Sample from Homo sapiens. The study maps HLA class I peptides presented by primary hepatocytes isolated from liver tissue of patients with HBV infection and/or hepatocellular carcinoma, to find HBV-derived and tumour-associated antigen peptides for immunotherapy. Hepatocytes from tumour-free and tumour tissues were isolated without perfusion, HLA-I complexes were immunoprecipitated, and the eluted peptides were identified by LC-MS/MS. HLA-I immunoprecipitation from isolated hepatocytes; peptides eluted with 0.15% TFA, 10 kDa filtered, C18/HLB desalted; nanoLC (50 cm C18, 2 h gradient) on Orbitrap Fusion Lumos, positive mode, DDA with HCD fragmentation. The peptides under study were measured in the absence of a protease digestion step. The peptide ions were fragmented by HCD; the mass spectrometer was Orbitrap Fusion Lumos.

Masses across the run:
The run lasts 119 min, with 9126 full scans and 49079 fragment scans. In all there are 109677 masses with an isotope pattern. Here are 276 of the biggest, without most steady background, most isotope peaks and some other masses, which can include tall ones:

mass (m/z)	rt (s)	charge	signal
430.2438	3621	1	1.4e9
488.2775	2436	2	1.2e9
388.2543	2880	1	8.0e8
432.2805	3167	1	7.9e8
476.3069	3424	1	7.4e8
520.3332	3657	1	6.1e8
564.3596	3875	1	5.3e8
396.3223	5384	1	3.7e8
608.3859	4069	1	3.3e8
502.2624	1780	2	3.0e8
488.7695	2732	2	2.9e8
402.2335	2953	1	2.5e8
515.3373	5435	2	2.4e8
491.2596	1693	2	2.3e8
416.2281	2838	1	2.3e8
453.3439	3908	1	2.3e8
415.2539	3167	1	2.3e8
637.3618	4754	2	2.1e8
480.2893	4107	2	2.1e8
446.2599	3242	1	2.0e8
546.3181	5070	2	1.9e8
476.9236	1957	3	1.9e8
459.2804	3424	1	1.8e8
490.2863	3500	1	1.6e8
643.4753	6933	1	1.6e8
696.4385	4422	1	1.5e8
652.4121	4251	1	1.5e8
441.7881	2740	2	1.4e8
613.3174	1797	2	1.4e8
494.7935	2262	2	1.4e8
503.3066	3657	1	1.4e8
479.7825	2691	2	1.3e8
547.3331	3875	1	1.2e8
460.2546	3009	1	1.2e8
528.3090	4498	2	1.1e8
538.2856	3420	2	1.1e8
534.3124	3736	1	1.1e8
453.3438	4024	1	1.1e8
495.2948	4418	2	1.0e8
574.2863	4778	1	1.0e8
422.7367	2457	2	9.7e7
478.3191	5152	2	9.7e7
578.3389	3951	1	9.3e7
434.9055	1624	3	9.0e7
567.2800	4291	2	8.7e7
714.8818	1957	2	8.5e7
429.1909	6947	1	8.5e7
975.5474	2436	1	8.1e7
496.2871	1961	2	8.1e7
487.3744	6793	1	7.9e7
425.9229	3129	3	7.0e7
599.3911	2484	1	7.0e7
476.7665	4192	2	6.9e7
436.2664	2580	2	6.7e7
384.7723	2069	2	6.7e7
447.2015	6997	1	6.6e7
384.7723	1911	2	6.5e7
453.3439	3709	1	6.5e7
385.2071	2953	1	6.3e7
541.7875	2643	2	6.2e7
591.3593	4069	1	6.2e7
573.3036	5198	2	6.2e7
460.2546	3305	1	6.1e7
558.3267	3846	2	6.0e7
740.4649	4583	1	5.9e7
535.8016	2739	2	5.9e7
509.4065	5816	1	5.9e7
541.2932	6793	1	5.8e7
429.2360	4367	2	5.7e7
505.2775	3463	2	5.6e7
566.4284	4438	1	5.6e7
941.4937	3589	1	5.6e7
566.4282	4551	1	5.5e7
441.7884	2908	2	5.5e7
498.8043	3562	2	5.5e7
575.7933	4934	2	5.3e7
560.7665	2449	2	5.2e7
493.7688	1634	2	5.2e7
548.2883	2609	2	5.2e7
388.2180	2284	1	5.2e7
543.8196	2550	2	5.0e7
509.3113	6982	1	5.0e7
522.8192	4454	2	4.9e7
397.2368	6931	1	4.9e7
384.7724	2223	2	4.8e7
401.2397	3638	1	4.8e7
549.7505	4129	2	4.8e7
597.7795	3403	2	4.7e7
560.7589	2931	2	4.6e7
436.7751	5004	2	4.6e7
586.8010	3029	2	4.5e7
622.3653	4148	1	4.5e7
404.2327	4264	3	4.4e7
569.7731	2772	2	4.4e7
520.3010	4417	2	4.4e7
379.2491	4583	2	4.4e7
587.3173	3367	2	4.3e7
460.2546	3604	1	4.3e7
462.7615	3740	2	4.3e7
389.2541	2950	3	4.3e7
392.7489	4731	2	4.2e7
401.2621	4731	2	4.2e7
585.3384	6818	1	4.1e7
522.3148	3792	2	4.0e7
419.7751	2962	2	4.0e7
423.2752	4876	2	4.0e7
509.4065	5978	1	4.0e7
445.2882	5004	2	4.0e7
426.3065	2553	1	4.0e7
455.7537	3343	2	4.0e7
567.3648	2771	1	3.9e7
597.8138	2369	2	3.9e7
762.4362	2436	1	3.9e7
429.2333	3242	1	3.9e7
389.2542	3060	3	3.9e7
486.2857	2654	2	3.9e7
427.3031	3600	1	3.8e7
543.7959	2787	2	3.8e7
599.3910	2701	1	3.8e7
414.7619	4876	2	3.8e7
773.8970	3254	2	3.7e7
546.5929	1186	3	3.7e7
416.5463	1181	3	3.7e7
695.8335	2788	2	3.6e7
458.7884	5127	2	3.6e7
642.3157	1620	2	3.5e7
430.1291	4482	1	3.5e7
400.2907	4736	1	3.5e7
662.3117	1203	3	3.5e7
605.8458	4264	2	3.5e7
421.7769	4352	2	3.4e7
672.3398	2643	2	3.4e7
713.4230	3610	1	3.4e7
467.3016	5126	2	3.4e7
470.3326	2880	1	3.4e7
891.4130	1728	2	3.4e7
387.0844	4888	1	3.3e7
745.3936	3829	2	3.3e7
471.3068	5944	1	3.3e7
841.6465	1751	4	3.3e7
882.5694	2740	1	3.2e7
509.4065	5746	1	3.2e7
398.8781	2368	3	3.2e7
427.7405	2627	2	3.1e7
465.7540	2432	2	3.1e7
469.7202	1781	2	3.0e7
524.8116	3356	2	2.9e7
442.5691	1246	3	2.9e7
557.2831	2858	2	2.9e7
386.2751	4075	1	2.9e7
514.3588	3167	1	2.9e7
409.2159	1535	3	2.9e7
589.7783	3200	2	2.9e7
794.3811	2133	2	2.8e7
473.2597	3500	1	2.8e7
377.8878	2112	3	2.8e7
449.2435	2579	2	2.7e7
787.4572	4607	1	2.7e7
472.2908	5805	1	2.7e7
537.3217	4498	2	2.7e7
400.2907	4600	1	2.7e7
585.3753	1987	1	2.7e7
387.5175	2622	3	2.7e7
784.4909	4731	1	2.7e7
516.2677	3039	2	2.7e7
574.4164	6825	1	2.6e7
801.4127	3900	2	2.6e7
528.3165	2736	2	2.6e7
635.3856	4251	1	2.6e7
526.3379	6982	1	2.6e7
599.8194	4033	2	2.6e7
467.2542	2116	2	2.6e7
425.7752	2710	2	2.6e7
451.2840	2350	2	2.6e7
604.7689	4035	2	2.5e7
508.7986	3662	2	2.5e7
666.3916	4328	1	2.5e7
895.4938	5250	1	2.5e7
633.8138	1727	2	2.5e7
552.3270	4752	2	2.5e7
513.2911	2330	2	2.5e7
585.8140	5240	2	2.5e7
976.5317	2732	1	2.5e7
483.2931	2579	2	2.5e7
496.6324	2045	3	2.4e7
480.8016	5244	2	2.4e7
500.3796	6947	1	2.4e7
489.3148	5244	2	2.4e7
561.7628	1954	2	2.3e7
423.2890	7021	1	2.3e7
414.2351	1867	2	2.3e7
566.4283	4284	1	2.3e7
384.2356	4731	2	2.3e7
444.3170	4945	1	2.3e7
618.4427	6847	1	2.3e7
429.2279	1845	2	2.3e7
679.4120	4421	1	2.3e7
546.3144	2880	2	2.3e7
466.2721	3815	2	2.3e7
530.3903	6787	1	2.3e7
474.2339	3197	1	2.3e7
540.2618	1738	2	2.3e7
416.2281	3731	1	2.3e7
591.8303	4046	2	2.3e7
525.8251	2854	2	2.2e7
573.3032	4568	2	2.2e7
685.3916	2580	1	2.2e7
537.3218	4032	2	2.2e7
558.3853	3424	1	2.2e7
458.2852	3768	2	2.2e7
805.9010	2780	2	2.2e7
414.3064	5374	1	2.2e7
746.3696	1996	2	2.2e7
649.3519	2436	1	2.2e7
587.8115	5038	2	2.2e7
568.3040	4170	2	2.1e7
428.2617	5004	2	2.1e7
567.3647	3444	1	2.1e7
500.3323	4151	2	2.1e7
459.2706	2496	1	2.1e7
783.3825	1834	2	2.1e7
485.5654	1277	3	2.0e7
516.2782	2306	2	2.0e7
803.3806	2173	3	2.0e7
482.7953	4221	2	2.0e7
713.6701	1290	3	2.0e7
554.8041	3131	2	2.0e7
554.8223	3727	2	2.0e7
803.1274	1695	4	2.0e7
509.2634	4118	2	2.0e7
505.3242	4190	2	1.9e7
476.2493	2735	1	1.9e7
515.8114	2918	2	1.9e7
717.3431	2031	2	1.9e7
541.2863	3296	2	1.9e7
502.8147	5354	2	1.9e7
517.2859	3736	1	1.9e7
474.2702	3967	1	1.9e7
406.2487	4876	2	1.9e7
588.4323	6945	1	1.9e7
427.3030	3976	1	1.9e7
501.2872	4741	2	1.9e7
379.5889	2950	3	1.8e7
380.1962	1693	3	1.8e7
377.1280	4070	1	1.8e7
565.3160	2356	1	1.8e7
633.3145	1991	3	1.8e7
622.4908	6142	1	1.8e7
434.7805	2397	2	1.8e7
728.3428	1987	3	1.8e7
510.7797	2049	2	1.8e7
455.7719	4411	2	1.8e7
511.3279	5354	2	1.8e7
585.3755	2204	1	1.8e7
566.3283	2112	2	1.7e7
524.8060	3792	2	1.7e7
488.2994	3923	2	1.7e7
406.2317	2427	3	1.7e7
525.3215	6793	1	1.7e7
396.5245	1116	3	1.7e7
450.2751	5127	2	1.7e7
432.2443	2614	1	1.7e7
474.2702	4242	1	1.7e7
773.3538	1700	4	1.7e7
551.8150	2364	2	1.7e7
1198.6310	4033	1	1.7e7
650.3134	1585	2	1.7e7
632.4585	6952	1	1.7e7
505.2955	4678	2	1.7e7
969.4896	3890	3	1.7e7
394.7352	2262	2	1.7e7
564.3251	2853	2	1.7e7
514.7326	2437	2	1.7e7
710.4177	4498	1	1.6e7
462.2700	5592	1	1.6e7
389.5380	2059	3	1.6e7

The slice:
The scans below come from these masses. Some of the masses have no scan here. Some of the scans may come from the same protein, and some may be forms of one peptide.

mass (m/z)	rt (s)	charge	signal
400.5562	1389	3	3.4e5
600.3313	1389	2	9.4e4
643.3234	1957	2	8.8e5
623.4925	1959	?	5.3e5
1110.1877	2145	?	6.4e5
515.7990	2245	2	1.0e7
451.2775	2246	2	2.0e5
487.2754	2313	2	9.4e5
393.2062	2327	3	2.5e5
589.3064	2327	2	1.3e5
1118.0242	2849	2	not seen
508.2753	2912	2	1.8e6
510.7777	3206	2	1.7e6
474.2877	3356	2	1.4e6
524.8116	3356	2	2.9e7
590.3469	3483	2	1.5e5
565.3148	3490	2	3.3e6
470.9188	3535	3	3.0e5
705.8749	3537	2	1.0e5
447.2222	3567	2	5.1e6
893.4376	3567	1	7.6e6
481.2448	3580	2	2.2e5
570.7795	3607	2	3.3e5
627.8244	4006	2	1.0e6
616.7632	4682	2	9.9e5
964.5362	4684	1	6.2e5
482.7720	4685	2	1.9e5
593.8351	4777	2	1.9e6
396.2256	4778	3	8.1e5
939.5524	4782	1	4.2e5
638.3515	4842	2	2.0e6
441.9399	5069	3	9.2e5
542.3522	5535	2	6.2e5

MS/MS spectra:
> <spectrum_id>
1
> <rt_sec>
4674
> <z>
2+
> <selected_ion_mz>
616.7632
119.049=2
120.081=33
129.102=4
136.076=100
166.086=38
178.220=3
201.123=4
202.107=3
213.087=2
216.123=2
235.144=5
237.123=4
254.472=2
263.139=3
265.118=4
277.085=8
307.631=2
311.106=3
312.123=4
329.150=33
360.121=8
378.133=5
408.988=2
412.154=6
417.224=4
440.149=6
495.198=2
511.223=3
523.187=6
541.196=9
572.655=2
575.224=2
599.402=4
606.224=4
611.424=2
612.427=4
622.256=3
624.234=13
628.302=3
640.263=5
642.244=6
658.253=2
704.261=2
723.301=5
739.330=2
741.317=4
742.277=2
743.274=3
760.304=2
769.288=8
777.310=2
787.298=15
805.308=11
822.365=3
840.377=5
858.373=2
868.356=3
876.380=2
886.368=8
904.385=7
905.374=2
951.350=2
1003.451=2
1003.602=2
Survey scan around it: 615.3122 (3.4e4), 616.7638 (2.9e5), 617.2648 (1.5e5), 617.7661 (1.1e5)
Top candidate: TYM(+15.99)ETYVYF 99%
Explained peaks: 166.086 [y1], 329.150 [y2], 265.118 [b2], 412.154 [b3], 541.196 [b4], 642.244 [b5], 805.308 [b6], 523.187 [b4-H2O], 624.234 [b5-H2O], 787.298 [b6-H2O], 840.377 [b7-CH4SO], 886.368 [b7-H2O], 237.123 [a2], 777.310 [a6], 235.144 [int. YV-CO], 263.139 [int. YV], 277.085 [int. M(+15.99)E], 311.106 [int. YM(+15.99)], 360.121 [int. M(+15.99)ET-H2O], 378.133 [int. M(+15.99)ET], 440.149 [int. YM(+15.99)E], 120.081 [imm. F], 136.076 [imm. Y]

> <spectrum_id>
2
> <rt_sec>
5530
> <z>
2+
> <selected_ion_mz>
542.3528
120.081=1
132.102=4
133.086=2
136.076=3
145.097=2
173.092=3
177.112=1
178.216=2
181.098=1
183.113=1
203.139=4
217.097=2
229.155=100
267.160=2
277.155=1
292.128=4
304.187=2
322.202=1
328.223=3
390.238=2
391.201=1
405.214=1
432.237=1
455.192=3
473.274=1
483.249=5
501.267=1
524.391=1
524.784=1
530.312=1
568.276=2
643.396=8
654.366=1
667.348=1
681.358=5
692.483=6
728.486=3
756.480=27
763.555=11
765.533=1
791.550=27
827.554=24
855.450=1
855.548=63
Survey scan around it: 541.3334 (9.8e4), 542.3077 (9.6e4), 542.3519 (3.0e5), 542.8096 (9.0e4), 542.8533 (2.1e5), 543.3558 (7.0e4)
Top candidate: M(+15.99)RLLLLVPL 99%
Explained peaks: 132.102 [y1], 229.155 [y2], 328.223 [y3], 530.312 [b4], 643.396 [b5], 322.202 [b5(2+)], 756.480 [b6], 855.548 [b7], 692.483 [b6-CH4SO], 791.550 [b7-CH4SO], 728.486 [a6], 827.554 [a7]

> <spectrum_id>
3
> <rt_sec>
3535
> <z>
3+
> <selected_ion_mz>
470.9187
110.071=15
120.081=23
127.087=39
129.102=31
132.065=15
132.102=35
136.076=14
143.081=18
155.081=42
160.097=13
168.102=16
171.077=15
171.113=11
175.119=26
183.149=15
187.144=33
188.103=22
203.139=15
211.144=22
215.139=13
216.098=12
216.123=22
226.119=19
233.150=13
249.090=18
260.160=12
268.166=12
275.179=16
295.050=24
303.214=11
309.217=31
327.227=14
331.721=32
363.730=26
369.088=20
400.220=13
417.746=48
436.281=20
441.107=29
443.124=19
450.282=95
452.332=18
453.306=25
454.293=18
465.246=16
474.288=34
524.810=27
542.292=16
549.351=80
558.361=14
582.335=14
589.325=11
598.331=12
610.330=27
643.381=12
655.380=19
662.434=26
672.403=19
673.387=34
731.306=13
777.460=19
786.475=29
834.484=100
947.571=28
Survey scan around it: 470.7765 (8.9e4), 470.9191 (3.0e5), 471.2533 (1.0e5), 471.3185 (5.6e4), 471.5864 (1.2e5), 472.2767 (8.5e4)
Top candidate: NTM(+15.99)TLGDIVFKR 99%
Explained peaks: 175.119 [y1], 303.214 [y2], 450.282 [y3], 549.351 [y4], 275.179 [y4(2+)], 662.434 [y5], 331.721 [y5(2+)], 777.460 [y6], 834.484 [y7], 417.746 [y7(2+)], 947.571 [y8], 474.288 [y8(2+)], 524.810 [y9(2+)], 598.331 [y10(2+)], 216.098 [b2], 589.325 [y10-H2O(2+)], 731.306 [b7-H2O], 188.103 [a2], 465.246 [parent-NH3(3+)], 171.113 [int. LG], 187.144 [int. TL-CO], 215.139 [int. TL], 249.090 [int. TM(+15.99)], 120.081 [imm. F]

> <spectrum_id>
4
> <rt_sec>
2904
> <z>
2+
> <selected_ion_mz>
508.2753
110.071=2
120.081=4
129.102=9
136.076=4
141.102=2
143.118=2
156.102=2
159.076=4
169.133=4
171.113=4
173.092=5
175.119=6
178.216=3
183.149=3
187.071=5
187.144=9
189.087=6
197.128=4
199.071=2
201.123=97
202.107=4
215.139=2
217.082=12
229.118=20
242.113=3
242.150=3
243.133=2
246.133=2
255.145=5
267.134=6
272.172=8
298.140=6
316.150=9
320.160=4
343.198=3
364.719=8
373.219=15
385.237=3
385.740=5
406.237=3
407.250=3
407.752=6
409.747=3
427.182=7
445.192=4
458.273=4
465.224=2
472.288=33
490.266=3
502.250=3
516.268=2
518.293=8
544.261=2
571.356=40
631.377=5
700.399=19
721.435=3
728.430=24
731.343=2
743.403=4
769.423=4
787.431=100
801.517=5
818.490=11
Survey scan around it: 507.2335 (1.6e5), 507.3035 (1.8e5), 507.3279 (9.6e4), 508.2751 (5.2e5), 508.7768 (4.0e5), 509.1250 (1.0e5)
Top candidate: DISEVVTPR 99%
Explained peaks: 175.119 [y1], 272.172 [y2], 373.219 [y3], 472.288 [y4], 571.356 [y5], 700.399 [y6], 787.431 [y7], 229.118 [b2], 316.150 [b3], 445.192 [b4], 544.261 [b5], 255.145 [y2-NH3], 769.423 [y7-H2O], 298.140 [b3-H2O], 427.182 [b4-H2O], 201.123 [a2], 516.268 [a5], 189.087 [int. SE-CO], 199.071 [int. SE-H2O], 217.082 [int. SE]

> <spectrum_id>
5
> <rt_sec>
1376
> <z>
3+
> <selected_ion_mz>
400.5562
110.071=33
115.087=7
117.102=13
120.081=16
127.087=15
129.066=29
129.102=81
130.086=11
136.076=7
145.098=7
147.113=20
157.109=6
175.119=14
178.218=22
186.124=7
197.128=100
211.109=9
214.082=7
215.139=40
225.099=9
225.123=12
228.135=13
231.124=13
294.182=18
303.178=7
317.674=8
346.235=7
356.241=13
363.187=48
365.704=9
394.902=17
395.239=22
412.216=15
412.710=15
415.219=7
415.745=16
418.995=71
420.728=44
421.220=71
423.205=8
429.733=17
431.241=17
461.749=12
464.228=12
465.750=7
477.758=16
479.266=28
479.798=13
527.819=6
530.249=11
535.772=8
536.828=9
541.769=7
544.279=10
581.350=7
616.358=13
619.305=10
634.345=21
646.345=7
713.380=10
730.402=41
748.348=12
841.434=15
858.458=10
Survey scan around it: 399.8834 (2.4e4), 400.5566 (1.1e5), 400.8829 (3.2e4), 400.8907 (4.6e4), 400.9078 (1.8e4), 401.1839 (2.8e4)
Top candidate: EIVQNGKHFK 99%
Explained peaks: 147.113 [y1], 294.182 [y2], 431.241 [y3], 616.358 [y5], 730.402 [y6], 365.704 [y6(2+)], 858.458 [y7], 429.733 [y7(2+)], 479.266 [y8(2+)], 129.102 [y1-H2O], 130.086 [y1-NH3], 713.380 [y6-NH3], 841.434 [y7-NH3], 421.220 [y7-NH3(2+)], 225.123 [b2-H2O], 215.139 [a2], 110.071 [imm. H], 120.081 [imm. F]

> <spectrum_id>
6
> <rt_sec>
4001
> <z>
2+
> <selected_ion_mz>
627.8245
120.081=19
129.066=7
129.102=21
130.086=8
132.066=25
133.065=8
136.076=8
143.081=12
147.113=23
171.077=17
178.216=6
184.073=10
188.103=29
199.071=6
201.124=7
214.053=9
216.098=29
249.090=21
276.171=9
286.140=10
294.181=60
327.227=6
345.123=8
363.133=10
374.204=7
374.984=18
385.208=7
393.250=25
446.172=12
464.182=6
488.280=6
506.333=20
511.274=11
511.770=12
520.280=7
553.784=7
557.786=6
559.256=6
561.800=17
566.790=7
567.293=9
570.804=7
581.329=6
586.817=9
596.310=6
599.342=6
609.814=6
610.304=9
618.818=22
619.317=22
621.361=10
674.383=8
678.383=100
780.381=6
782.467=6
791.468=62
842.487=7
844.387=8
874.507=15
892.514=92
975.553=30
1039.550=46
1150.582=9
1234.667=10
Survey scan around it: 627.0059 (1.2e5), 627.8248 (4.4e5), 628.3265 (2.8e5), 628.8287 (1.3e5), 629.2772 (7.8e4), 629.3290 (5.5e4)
Against scan 3, this peptide measures about 156.10 Da lighter. Recurring here: scan 3's b2. Moved by the same mass: that scan's y2 to 147.113 (y1 here), y3 to 294.181 (y2 here), y4 to 393.250 (y3 here), y5 to 506.333 (y4 here), y6 to 621.361 (y5 here).
Top candidate: NTM(+15.99)TLGDIVFK 99%
Explained peaks: 147.113 [y1], 294.181 [y2], 393.250 [y3], 506.333 [y4], 621.361 [y5], 678.383 [y6], 791.468 [y7], 892.514 [y8], 1039.550 [y9], 520.280 [y9(2+)], 570.804 [y10(2+)], 216.098 [b2], 363.133 [b3], 464.182 [b4], 129.102 [y1-H2O], 130.086 [y1-NH3], 276.171 [y2-H2O], 874.507 [y8-H2O], 975.553 [y9-CH4SO], 488.280 [y9-CH4SO(2+)], 511.274 [y9-H2O(2+)], 511.770 [y9-NH3(2+)], 561.800 [y10-H2O(2+)], 199.071 [b2-NH3], 345.123 [b3-H2O], 446.172 [b4-H2O], 559.256 [b5-H2O], 844.387 [b8-H2O], 188.103 [a2], 618.818 [parent-H2O(2+)], 619.317 [parent-NH3(2+)], 249.090 [int. TM(+15.99)], 286.140 [int. LGD], 385.208 [int. GDIV], 120.081 [imm. F]

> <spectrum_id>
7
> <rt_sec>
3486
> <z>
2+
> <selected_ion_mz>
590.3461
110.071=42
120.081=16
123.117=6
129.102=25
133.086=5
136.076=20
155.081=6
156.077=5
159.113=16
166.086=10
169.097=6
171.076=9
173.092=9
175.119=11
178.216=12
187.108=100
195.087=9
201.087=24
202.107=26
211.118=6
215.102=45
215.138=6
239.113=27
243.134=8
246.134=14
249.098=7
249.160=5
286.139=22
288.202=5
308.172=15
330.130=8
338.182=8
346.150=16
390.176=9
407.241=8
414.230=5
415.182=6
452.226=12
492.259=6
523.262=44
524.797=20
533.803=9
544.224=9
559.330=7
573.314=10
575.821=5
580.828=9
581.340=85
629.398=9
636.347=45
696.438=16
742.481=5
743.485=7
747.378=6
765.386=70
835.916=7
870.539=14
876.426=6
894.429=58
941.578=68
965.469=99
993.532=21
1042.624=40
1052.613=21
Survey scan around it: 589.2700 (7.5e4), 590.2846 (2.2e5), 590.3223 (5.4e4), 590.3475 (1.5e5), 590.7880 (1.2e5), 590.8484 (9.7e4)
Top candidate: HTAQIEIVRL 99%
Explained peaks: 288.202 [y2], 629.398 [y5], 742.481 [y6], 870.539 [y7], 941.578 [y8], 1042.624 [y9], 239.113 [b2], 524.797 [b9(2+)], 211.118 [a2], 581.340 [parent-H2O(2+)], 110.071 [imm. H]

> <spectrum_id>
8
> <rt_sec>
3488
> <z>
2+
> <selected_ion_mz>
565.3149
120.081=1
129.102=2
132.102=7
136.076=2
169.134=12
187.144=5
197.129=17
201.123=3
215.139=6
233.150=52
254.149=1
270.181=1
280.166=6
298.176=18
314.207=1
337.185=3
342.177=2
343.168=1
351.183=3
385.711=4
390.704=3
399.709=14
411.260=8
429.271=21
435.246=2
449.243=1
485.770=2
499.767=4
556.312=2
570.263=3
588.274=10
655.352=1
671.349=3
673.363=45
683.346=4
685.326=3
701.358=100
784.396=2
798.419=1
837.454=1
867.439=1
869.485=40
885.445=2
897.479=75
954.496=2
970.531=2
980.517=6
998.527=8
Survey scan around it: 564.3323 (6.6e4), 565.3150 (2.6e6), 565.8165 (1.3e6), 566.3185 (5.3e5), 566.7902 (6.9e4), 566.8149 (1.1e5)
Top candidate: TREGGSIPVTL 99%
Explained peaks: 132.102 [y1], 233.150 [y2], 429.271 [y4], 588.274 [b6], 701.358 [b7], 351.183 [b7(2+)], 399.709 [b8(2+)], 897.479 [b9], 449.243 [b9(2+)], 998.527 [b10], 499.767 [b10(2+)], 215.139 [y2-H2O], 314.207 [y3-H2O], 411.260 [y4-H2O], 570.263 [b6-H2O], 683.346 [b7-H2O], 342.177 [b7-H2O(2+)], 390.704 [b8-H2O(2+)], 980.517 [b10-H2O], 673.363 [a7], 869.485 [a9], 970.531 [a10], 556.312 [parent-H2O(2+)], 169.134 [int. PV-CO], 197.129 [int. PV], 201.123 [int. SI], 280.166 [int. SIP-H2O], 298.176 [int. SIP]

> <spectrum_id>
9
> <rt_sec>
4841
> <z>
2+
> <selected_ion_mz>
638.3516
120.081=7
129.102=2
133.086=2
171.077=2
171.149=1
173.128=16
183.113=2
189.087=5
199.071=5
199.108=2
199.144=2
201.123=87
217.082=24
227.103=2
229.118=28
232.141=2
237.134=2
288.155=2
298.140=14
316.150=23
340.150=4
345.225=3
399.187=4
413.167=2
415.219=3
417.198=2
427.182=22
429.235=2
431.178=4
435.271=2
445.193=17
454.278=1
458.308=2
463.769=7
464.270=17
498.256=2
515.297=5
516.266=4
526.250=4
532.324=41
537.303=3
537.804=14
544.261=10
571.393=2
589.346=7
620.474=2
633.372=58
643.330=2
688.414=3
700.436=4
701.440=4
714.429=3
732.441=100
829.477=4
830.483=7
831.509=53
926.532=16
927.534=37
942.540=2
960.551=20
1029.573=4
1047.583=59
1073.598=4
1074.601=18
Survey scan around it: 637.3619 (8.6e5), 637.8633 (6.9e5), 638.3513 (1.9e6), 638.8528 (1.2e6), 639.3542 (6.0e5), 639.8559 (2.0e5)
Compared with scan 4, this peptide measures about 260.15 Da heavier. The peaks in common include scan 4's b2, b3, b4 and b5. Moved by the same mass: scan 4's y1 to 435.271 (y3 here), y2 to 532.324 (y4 here), y3 to 633.372 (y5 here), y4 to 732.441 (y6 here), y5 to 831.509 (y7 here).
Top candidate: DISEVVTPRFL 99%
Explained peaks: 435.271 [y3], 532.324 [y4], 633.372 [y5], 732.441 [y6], 831.509 [y7], 960.551 [y8], 1047.583 [y9], 229.118 [b2], 316.150 [b3], 445.193 [b4], 544.261 [b5], 643.330 [b6], 515.297 [y4-NH3], 714.429 [y6-H2O], 942.540 [y8-H2O], 1029.573 [y9-H2O], 298.140 [b3-H2O], 427.182 [b4-H2O], 526.250 [b5-H2O], 201.123 [a2], 288.155 [a3], 417.198 [a4], 516.266 [a5], 171.149 [int. VV-CO], 189.087 [int. SE-CO], 199.071 [int. SE-H2O], 199.108 [int. TP], 199.144 [int. VV], 217.082 [int. SE], 415.219 [int. SEVV], 429.235 [int. ISEV], 454.278 [int. VTPR], 120.081 [imm. F]

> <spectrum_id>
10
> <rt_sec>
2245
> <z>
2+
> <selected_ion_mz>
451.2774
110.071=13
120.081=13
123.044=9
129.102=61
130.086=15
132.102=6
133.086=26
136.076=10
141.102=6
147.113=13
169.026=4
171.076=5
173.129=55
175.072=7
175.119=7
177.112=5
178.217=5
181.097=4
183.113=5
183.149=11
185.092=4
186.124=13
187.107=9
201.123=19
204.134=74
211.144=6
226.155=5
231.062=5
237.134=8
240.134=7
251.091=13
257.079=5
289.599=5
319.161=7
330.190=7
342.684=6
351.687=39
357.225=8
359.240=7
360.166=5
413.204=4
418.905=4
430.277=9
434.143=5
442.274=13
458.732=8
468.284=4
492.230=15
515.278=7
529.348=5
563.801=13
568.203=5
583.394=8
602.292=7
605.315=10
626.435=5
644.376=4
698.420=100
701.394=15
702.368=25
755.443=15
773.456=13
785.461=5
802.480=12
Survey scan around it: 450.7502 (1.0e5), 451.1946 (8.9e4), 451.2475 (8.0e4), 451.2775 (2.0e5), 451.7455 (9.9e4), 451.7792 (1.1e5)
Top candidate: VTRILDGK 99%
Explained peaks: 147.113 [y1], 204.134 [y2], 319.161 [y3], 802.480 [y7], 201.123 [b2], 357.225 [b3], 583.394 [b5], 698.420 [b6], 755.443 [b7], 129.102 [y1-H2O], 130.086 [y1-NH3], 186.124 [y2-H2O], 187.107 [y2-NH3], 183.113 [b2-H2O], 173.129 [a2], 442.274 [parent-H2O(2+)]
Probable co-eluting peptide: DSGDVAALR/2 at m/z 452.23, with 175.119 [y1], 359.240 [y3], 430.277 [y4], 529.348 [y5], 644.376 [y6], 701.394 [y7]

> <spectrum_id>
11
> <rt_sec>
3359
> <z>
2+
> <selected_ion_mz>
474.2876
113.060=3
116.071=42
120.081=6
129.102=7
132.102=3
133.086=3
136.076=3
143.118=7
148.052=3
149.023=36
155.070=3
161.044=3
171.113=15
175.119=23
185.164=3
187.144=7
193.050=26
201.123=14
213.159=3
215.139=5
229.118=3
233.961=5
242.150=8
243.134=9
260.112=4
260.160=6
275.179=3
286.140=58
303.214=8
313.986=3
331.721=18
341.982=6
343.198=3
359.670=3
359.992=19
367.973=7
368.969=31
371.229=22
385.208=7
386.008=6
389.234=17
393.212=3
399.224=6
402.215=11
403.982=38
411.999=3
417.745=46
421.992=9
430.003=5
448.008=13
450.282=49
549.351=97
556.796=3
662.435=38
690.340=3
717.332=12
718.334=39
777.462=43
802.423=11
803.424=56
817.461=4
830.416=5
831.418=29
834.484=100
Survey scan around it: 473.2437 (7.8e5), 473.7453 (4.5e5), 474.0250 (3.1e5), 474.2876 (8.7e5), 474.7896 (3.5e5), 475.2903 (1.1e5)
Relative to scan 3, this peptide measures about 463.17 Da lighter. Recurring here: that scan's y3, y4, y4(2+), y5, y5(2+), y6, y7 and y7(2+).
Top candidate: LGDIVFKR 99%
Explained peaks: 175.119 [y1], 303.214 [y2], 450.282 [y3], 549.351 [y4], 275.179 [y4(2+)], 662.435 [y5], 331.721 [y5(2+)], 777.462 [y6], 389.234 [y6(2+)], 834.484 [y7], 417.745 [y7(2+)], 171.113 [b2], 286.140 [b3], 399.224 [b4], 817.461 [y7-NH3], 143.118 [a2], 371.229 [a4], 185.164 [int. IV-CO], 201.123 [int. DI-CO], 213.159 [int. IV], 229.118 [int. DI], 385.208 [int. GDIV], 120.081 [imm. F]

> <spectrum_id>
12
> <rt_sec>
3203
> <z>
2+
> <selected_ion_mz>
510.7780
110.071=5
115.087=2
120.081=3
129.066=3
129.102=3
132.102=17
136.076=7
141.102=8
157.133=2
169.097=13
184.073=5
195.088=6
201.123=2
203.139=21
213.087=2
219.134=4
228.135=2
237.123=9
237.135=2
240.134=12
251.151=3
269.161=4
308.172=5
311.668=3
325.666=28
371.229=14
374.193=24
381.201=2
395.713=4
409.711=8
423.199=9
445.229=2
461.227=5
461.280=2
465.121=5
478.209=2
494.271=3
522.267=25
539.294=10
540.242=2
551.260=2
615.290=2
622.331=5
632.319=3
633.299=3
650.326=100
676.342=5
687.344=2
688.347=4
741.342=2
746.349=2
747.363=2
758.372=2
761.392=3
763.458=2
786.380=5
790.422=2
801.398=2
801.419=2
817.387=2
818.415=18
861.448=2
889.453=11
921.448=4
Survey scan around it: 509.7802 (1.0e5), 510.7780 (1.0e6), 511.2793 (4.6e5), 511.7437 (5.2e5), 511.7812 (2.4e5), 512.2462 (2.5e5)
Top candidate: GHLDVQPAAL 99%
Explained peaks: 132.102 [y1], 203.139 [y2], 371.229 [y4], 195.088 [b2], 308.172 [b3], 423.199 [b4], 522.267 [b5], 650.326 [b6], 325.666 [b6(2+)], 374.193 [b7(2+)], 818.415 [b8], 409.711 [b8(2+)], 889.453 [b9], 445.229 [b9(2+)], 632.319 [b6-H2O], 633.299 [b6-NH3], 494.271 [a5], 622.331 [a6], 790.422 [a8], 141.102 [int. PA-CO], 169.097 [int. PA], 228.135 [int. VQ], 240.134 [int. PAA], 251.151 [int. HL], 110.071 [imm. H]

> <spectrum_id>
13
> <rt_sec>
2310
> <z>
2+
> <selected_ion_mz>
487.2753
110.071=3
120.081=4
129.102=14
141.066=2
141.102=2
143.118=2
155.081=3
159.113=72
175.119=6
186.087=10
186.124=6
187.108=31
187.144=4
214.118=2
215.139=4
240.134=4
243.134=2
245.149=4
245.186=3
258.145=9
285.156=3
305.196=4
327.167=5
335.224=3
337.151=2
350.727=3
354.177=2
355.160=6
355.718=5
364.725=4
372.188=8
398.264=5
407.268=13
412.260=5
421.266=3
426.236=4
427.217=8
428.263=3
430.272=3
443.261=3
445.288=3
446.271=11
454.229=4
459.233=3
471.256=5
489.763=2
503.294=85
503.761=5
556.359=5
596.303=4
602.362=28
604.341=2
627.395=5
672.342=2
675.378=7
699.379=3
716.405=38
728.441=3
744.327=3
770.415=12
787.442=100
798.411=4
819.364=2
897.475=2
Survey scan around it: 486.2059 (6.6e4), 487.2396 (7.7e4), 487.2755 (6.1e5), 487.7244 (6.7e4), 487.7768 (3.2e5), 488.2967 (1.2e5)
Top candidate: SVANVGGTLR 99%
Explained peaks: 175.119 [y1], 446.271 [y4], 503.294 [y5], 602.362 [y6], 716.405 [y7], 787.442 [y8], 187.108 [b2], 258.145 [b3], 372.188 [b4], 471.256 [b5], 428.263 [y4-H2O], 699.379 [y7-NH3], 770.415 [y8-NH3], 240.134 [b3-H2O], 354.177 [b4-H2O], 355.160 [b4-NH3], 454.229 [b5-NH3], 159.113 [a2], 443.261 [a5], 186.087 [int. AN], 186.124 [int. NV-CO], 187.144 [int. TL-CO], 214.118 [int. NV], 215.139 [int. TL], 285.156 [int. VAN]

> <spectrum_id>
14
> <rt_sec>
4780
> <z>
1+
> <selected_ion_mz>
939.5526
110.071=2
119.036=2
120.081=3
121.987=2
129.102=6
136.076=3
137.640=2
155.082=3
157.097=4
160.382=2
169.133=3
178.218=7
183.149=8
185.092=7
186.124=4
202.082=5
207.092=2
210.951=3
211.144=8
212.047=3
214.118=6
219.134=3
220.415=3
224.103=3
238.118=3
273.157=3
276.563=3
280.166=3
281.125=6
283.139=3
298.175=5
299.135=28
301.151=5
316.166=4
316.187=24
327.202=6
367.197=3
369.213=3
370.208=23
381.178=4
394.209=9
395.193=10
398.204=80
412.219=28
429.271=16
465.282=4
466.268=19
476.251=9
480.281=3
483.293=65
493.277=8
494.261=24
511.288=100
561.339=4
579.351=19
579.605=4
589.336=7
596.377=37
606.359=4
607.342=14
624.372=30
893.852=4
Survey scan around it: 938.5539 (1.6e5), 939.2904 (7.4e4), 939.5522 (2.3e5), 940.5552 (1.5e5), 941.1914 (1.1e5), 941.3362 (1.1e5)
Top candidate: LPSNVLPSL 99%
Explained peaks: 219.134 [y2], 316.187 [y3], 429.271 [y4], 211.144 [b2], 298.175 [b3], 412.219 [b4], 511.288 [b5], 624.372 [b6], 394.209 [b4-H2O], 395.193 [b4-NH3], 493.277 [b5-H2O], 494.261 [b5-NH3], 606.359 [b6-H2O], 607.342 [b6-NH3], 183.149 [a2], 483.293 [a5], 596.377 [a6], 157.097 [int. PS-CO], 185.092 [int. PS], 186.124 [int. NV-CO], 202.082 [int. SN], 214.118 [int. NV], 281.125 [int. PSN-H2O], 283.139 [int. SNV-H2O], 299.135 [int. PSN], 301.151 [int. SNV], 327.202 [int. NVL], 398.204 [int. PSNV]

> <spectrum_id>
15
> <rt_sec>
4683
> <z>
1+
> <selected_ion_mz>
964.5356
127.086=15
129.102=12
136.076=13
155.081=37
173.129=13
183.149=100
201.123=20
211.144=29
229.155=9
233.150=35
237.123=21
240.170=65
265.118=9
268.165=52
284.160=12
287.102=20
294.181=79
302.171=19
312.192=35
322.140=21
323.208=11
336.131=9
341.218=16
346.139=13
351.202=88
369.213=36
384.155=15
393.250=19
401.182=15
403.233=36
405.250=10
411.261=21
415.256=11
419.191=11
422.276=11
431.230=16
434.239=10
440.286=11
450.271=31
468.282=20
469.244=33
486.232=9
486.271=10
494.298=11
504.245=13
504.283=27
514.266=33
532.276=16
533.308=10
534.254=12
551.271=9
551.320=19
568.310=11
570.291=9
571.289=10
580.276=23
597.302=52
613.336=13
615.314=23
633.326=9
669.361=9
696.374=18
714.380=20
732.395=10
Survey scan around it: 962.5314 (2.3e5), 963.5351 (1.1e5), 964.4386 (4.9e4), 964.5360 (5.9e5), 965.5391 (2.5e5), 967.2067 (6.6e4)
Top candidate: TYGPITVTI 99%
Explained peaks: 233.150 [y2], 265.118 [b2], 322.140 [b3], 419.191 [b4], 532.276 [b5], 633.326 [b6], 732.395 [b7], 415.256 [y4-H2O], 401.182 [b4-H2O], 514.266 [b5-H2O], 615.314 [b6-H2O], 714.380 [b7-H2O], 237.123 [a2], 504.283 [a5], 136.076 [imm. Y]

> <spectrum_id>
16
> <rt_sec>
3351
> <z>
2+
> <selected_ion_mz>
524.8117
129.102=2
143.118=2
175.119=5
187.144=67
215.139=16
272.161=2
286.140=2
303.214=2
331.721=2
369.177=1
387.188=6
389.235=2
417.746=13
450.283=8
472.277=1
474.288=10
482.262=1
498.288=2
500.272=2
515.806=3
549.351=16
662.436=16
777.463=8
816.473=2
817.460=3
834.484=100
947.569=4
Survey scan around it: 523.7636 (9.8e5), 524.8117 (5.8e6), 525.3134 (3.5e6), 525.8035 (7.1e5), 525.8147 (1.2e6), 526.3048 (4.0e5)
Against scan 11, this peptide measures about 101.05 Da heavier. Shared peaks include scan 11's y3, y4, y5, y5(2+), y6, y6(2+), y7 and y7(2+). Moved by the same mass: that scan's b2 to 272.161 (b3 here), b3 to 387.188 (b4 here), b4 to 500.272 (b5 here).
Top candidate: TLGDIVFKR 99%
Explained peaks: 175.119 [y1], 303.214 [y2], 450.283 [y3], 549.351 [y4], 662.436 [y5], 331.721 [y5(2+)], 777.463 [y6], 389.235 [y6(2+)], 834.484 [y7], 417.746 [y7(2+)], 947.569 [y8], 474.288 [y8(2+)], 215.139 [b2], 272.161 [b3], 387.188 [b4], 500.272 [b5], 816.473 [y7-H2O], 817.460 [y7-NH3], 369.177 [b4-H2O], 482.262 [b5-H2O], 187.144 [a2], 472.277 [a5], 515.806 [parent-H2O(2+)], 286.140 [int. LGD]

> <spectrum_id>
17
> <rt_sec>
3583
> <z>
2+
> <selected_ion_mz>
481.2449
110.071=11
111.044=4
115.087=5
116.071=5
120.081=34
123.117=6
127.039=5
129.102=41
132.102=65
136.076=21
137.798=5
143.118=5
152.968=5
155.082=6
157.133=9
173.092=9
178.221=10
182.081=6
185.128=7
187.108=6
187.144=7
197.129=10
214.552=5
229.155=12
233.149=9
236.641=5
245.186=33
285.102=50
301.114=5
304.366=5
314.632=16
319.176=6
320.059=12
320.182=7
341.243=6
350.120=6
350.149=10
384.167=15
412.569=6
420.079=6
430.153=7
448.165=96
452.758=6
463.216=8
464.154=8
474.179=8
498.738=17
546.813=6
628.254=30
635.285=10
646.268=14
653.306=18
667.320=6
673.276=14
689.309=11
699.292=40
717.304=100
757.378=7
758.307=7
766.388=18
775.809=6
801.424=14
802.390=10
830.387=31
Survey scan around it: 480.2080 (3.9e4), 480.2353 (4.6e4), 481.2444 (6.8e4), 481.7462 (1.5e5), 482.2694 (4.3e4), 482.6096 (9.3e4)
Top candidate: M(+15.99)HYPTALL 99%
Explained peaks: 132.102 [y1], 245.186 [y2], 285.102 [b2], 448.165 [b3], 646.268 [b5], 717.304 [b6], 830.387 [b7], 384.167 [b3-CH4SO], 430.153 [b3-H2O], 628.254 [b5-H2O], 314.632 [b5-H2O(2+)], 653.306 [b6-CH4SO], 699.292 [b6-H2O], 350.149 [b6-H2O(2+)], 766.388 [b7-CH4SO], 689.309 [a6], 802.390 [a7], 155.082 [int. TA-H2O], 157.133 [int. AL-CO], 173.092 [int. TA], 185.128 [int. AL], 110.071 [imm. H], 136.076 [imm. Y]

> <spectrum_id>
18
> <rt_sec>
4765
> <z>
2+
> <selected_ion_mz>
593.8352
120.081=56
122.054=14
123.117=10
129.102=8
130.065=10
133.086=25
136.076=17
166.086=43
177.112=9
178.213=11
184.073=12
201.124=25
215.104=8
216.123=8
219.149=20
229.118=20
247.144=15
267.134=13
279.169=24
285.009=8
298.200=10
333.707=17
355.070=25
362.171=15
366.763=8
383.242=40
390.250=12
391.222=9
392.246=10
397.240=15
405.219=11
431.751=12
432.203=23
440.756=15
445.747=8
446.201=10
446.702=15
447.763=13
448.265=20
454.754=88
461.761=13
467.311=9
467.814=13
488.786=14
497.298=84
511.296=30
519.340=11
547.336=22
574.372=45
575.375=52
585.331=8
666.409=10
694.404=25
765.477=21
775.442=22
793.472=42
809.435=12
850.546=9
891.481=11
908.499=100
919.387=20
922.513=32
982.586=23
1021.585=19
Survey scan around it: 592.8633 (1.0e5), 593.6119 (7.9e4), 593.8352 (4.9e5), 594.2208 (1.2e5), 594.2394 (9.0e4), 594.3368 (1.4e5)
Top candidate: RYKVFVDLF 99%
Explained peaks: 166.086 [y1], 279.169 [y2], 448.265 [b3], 547.336 [b4], 694.404 [b5], 793.472 [b6], 397.240 [b6(2+)], 908.499 [b7], 454.754 [b7(2+)], 1021.585 [b8], 511.296 [b8(2+)], 891.481 [b7-NH3], 445.747 [b7-H2O(2+)], 519.340 [a4], 666.409 [a5], 765.477 [a6], 362.171 [int. FVD], 120.081 [imm. F], 136.076 [imm. Y]

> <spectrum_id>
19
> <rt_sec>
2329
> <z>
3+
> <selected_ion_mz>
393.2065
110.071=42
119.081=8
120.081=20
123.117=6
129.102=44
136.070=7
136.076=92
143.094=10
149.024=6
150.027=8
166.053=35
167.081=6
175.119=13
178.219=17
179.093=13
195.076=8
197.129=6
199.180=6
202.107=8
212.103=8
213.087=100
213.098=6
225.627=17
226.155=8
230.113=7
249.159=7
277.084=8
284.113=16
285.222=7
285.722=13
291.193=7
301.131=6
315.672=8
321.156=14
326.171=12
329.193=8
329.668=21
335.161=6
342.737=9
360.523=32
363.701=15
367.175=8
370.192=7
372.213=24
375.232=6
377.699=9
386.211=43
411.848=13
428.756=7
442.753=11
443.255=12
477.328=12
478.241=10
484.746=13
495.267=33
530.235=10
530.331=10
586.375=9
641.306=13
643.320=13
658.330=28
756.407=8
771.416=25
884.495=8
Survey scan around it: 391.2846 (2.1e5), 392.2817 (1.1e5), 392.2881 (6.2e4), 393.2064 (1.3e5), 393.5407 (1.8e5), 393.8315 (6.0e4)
Top candidate: KTQHYLLQM(+15.99) 95%
Explained peaks: 166.053 [y1], 495.267 [b4], 658.330 [b5], 329.668 [b5(2+)], 771.416 [b6], 386.211 [b6(2+)], 884.495 [b7], 442.753 [b7(2+)], 230.113 [y2-CH4SO], 277.084 [y2-NH3], 756.407 [y6-CH4SO], 478.241 [b4-NH3], 641.306 [b5-NH3], 321.156 [b5-NH3(2+)], 377.699 [b6-NH3(2+)], 367.175 [int. TQH], 530.235 [int. TQHY], 110.071 [imm. H], 136.076 [imm. Y], 443.255 [b7(2+) iso1]

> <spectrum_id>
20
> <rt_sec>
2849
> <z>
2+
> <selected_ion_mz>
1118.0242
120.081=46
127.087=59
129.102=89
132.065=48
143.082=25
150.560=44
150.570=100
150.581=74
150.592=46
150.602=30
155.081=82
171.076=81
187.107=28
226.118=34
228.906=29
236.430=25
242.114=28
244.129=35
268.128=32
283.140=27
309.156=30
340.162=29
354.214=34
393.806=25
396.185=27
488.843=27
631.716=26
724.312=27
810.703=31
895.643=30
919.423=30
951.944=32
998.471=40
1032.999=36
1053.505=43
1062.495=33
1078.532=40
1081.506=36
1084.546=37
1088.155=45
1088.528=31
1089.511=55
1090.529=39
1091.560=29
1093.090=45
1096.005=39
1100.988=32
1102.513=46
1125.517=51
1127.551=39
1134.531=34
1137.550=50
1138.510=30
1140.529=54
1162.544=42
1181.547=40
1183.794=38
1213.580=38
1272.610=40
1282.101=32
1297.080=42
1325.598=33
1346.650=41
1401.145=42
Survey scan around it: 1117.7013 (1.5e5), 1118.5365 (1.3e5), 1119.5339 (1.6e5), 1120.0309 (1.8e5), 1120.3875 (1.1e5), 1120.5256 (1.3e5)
Top candidate: none found

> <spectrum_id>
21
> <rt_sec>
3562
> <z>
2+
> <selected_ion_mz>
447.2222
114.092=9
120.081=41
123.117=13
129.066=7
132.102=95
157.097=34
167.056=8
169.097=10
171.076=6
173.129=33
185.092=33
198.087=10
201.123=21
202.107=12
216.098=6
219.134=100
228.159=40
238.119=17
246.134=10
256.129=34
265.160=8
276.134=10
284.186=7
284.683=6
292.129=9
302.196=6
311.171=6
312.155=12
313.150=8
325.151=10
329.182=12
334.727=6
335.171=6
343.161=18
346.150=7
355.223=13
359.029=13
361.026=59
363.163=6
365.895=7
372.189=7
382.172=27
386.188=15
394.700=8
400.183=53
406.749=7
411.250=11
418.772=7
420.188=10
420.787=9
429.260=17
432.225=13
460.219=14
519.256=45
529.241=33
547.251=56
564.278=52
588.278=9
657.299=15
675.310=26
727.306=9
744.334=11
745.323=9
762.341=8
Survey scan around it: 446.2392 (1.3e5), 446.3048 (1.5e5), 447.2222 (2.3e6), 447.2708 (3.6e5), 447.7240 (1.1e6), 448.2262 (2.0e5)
Top candidate: SPASGFQSL 99%
Explained peaks: 132.102 [y1], 219.134 [y2], 185.092 [b2], 256.129 [b3], 343.161 [b4], 400.183 [b5], 547.251 [b6], 675.310 [b7], 762.341 [b8], 114.092 [y1-H2O], 201.123 [y2-H2O], 329.182 [y3-H2O], 238.119 [b3-H2O], 325.151 [b4-H2O], 382.172 [b5-H2O], 529.241 [b6-H2O], 657.299 [b7-H2O], 744.334 [b8-H2O], 157.097 [a2], 372.189 [a5], 519.256 [a6], 169.097 [int. PA], 198.087 [int. QS-H2O], 216.098 [int. QS], 276.134 [int. FQ], 292.129 [int. SGF], 313.150 [int. PASG], 420.188 [int. SGFQ], 460.219 [int. PASGF], 588.278 [int. PASGFQ], 120.081 [imm. F]

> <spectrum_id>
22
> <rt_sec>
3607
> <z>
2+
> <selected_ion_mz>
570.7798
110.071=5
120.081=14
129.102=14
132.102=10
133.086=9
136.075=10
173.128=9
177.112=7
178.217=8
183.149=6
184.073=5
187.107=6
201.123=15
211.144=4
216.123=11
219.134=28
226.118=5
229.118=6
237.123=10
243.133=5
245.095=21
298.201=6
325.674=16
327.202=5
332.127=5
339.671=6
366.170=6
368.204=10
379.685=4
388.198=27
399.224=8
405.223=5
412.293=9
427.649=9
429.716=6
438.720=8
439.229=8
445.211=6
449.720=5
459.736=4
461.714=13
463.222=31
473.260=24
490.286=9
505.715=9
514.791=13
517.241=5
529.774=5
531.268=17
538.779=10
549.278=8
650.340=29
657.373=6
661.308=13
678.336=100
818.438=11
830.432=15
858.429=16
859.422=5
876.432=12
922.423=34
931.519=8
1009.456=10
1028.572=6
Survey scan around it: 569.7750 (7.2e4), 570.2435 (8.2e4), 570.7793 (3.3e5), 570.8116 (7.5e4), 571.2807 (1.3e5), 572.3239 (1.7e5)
Top candidate: NPRYFPM(+15.99)SL 99%
Explained peaks: 132.102 [y1], 219.134 [y2], 366.170 [y3], 463.222 [y4], 368.204 [b3], 531.268 [b4], 678.336 [b5], 339.671 [b5(2+)], 388.198 [b6(2+)], 922.423 [b7], 461.714 [b7(2+)], 1009.456 [b8], 201.123 [y2-H2O], 399.224 [y4-CH4SO], 445.211 [y4-H2O], 661.308 [b5-NH3], 379.685 [b6-NH3(2+)], 858.429 [b7-CH4SO], 650.340 [a5], 538.779 [parent-CH4SO(2+)], 245.095 [int. PM(+15.99)], 332.127 [int. PM(+15.99)S], 120.081 [imm. F], 136.075 [imm. Y]

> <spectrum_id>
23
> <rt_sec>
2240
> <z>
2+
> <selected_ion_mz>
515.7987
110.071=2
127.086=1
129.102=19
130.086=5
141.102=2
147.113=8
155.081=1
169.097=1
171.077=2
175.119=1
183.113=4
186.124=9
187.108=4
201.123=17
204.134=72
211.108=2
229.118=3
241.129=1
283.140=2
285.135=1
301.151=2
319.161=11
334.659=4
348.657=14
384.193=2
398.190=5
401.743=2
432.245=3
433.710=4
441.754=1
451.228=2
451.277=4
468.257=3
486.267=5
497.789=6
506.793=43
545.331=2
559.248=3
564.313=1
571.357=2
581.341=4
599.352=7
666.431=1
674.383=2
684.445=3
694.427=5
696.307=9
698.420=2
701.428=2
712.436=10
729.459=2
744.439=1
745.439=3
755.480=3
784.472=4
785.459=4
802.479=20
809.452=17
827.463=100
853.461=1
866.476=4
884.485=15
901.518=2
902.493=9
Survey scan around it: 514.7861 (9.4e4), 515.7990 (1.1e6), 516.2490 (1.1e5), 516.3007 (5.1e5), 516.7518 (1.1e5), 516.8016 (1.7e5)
Against scan 10, the neutral mass is about 129.04 Da heavier. Recurring here: scan 10's y1, y2, y3 and y7. Moved by the same mass: that scan's b3 to 486.267 (b4 here), b5 to 712.436 (b6 here), b6 to 827.463 (b7 here), b7 to 884.485 (b8 here).
Top candidate: EVTRILDGK 99%
Explained peaks: 147.113 [y1], 204.134 [y2], 319.161 [y3], 432.245 [y4], 545.331 [y5], 701.428 [y6], 802.479 [y7], 401.743 [y7(2+)], 451.277 [y8(2+)], 229.118 [b2], 486.267 [b4], 599.352 [b5], 712.436 [b6], 827.463 [b7], 884.485 [b8], 129.102 [y1-H2O], 130.086 [y1-NH3], 186.124 [y2-H2O], 187.108 [y2-NH3], 301.151 [y3-H2O], 784.472 [y7-H2O], 785.459 [y7-NH3], 211.108 [b2-H2O], 468.257 [b4-H2O], 581.341 [b5-H2O], 694.427 [b6-H2O], 809.452 [b7-H2O], 866.476 [b8-H2O], 201.123 [a2], 571.357 [a5], 684.445 [a6], 506.793 [parent-H2O(2+)]

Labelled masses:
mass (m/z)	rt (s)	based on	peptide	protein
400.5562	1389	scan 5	EIVQNGKHFK	FABP1
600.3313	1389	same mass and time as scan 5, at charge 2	EIVQNGKHFK	FABP1
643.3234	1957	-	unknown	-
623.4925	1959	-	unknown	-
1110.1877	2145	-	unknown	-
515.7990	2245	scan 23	EVTRILDGK	SH3BGRL3
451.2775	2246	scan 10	VTRILDGK	SH3BGRL3
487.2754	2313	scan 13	SVANVGGTLR	ACOT1
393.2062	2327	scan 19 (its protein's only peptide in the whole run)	KTQHYLLQM(+15.99)	SESN1 (rests on one peptide)
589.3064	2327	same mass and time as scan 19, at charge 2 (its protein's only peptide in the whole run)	KTQHYLLQM(+15.99)	SESN1 (rests on one peptide)
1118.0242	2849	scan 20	unknown	-
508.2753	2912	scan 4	DISEVVTPR	CFB
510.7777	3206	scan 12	GHLDVQPAAL	CNDP2
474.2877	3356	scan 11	LGDIVFKR	FABP1
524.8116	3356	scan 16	TLGDIVFKR	FABP1
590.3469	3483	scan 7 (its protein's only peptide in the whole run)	HTAQIEIVRL	ITPR1 (rests on one peptide)
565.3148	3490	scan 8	TREGGSIPVTL	CNDP2
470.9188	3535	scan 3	NTM(+15.99)TLGDIVFKR	FABP1
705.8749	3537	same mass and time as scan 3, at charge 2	NTM(+15.99)TLGDIVFKR	FABP1
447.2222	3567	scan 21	SPASGFQSL	TDO2
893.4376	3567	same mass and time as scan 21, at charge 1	SPASGFQSL	TDO2
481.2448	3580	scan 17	M(+15.99)HYPTALL	DNASE1L1
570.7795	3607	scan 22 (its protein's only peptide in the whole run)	NPRYFPM(+15.99)SL	RALGAPA1 (rests on one peptide)
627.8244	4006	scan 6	NTM(+15.99)TLGDIVFK	FABP1
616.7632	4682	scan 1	TYM(+15.99)ETYVYF	DNASE1L1
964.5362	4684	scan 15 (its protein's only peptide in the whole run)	TYGPITVTI	CTSW (rests on one peptide)
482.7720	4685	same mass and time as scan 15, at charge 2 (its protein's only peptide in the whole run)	TYGPITVTI	CTSW (rests on one peptide)
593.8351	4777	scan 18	RYKVFVDLF	TDO2
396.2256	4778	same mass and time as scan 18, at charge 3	RYKVFVDLF	TDO2
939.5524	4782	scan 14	LPSNVLPSL	DNASE1L1
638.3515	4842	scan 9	DISEVVTPRFL	CFB
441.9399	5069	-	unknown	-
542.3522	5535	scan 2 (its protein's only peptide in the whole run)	M(+15.99)RLLLLVPL	PAPLN (rests on one peptide)

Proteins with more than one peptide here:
- Scans 1, 14 and 17: 3 peptides of Deoxyribonuclease-1-like 1 (DNASE1L1, P49184). These scans cover residues 1-8, 94-102 and 134-142 of its 302 residues.
- Scans 3, 5, 6, 11 and 16: 5 peptides of Fatty acid-binding protein, liver (FABP1, P07148). These scans cover residues 40-49 and 111-122 of its 127 residues.
- Scans 4 and 9: 2 peptides of Complement factor B (CFB, P00751). These scans cover residues 671-681 of its 764 residues.
- Scans 8 and 12: 2 peptides of Cytosolic non-specific dipeptidase (CNDP2, Q96KP4). These scans cover residues 98-107 and 412-422 of its 475 residues.
- Scans 10 and 23: 2 peptides of SH3 domain-binding glutamic acid-rich-like protein 3 (SH3BGRL3, Q9H299). These scans cover residues 23-31 of its 93 residues.
- Scans 18 and 21: 2 peptides of Tryptophan 2,3-dioxygenase (TDO2, P48775). These scans cover residues 148-156 and 358-366 of its 406 residues.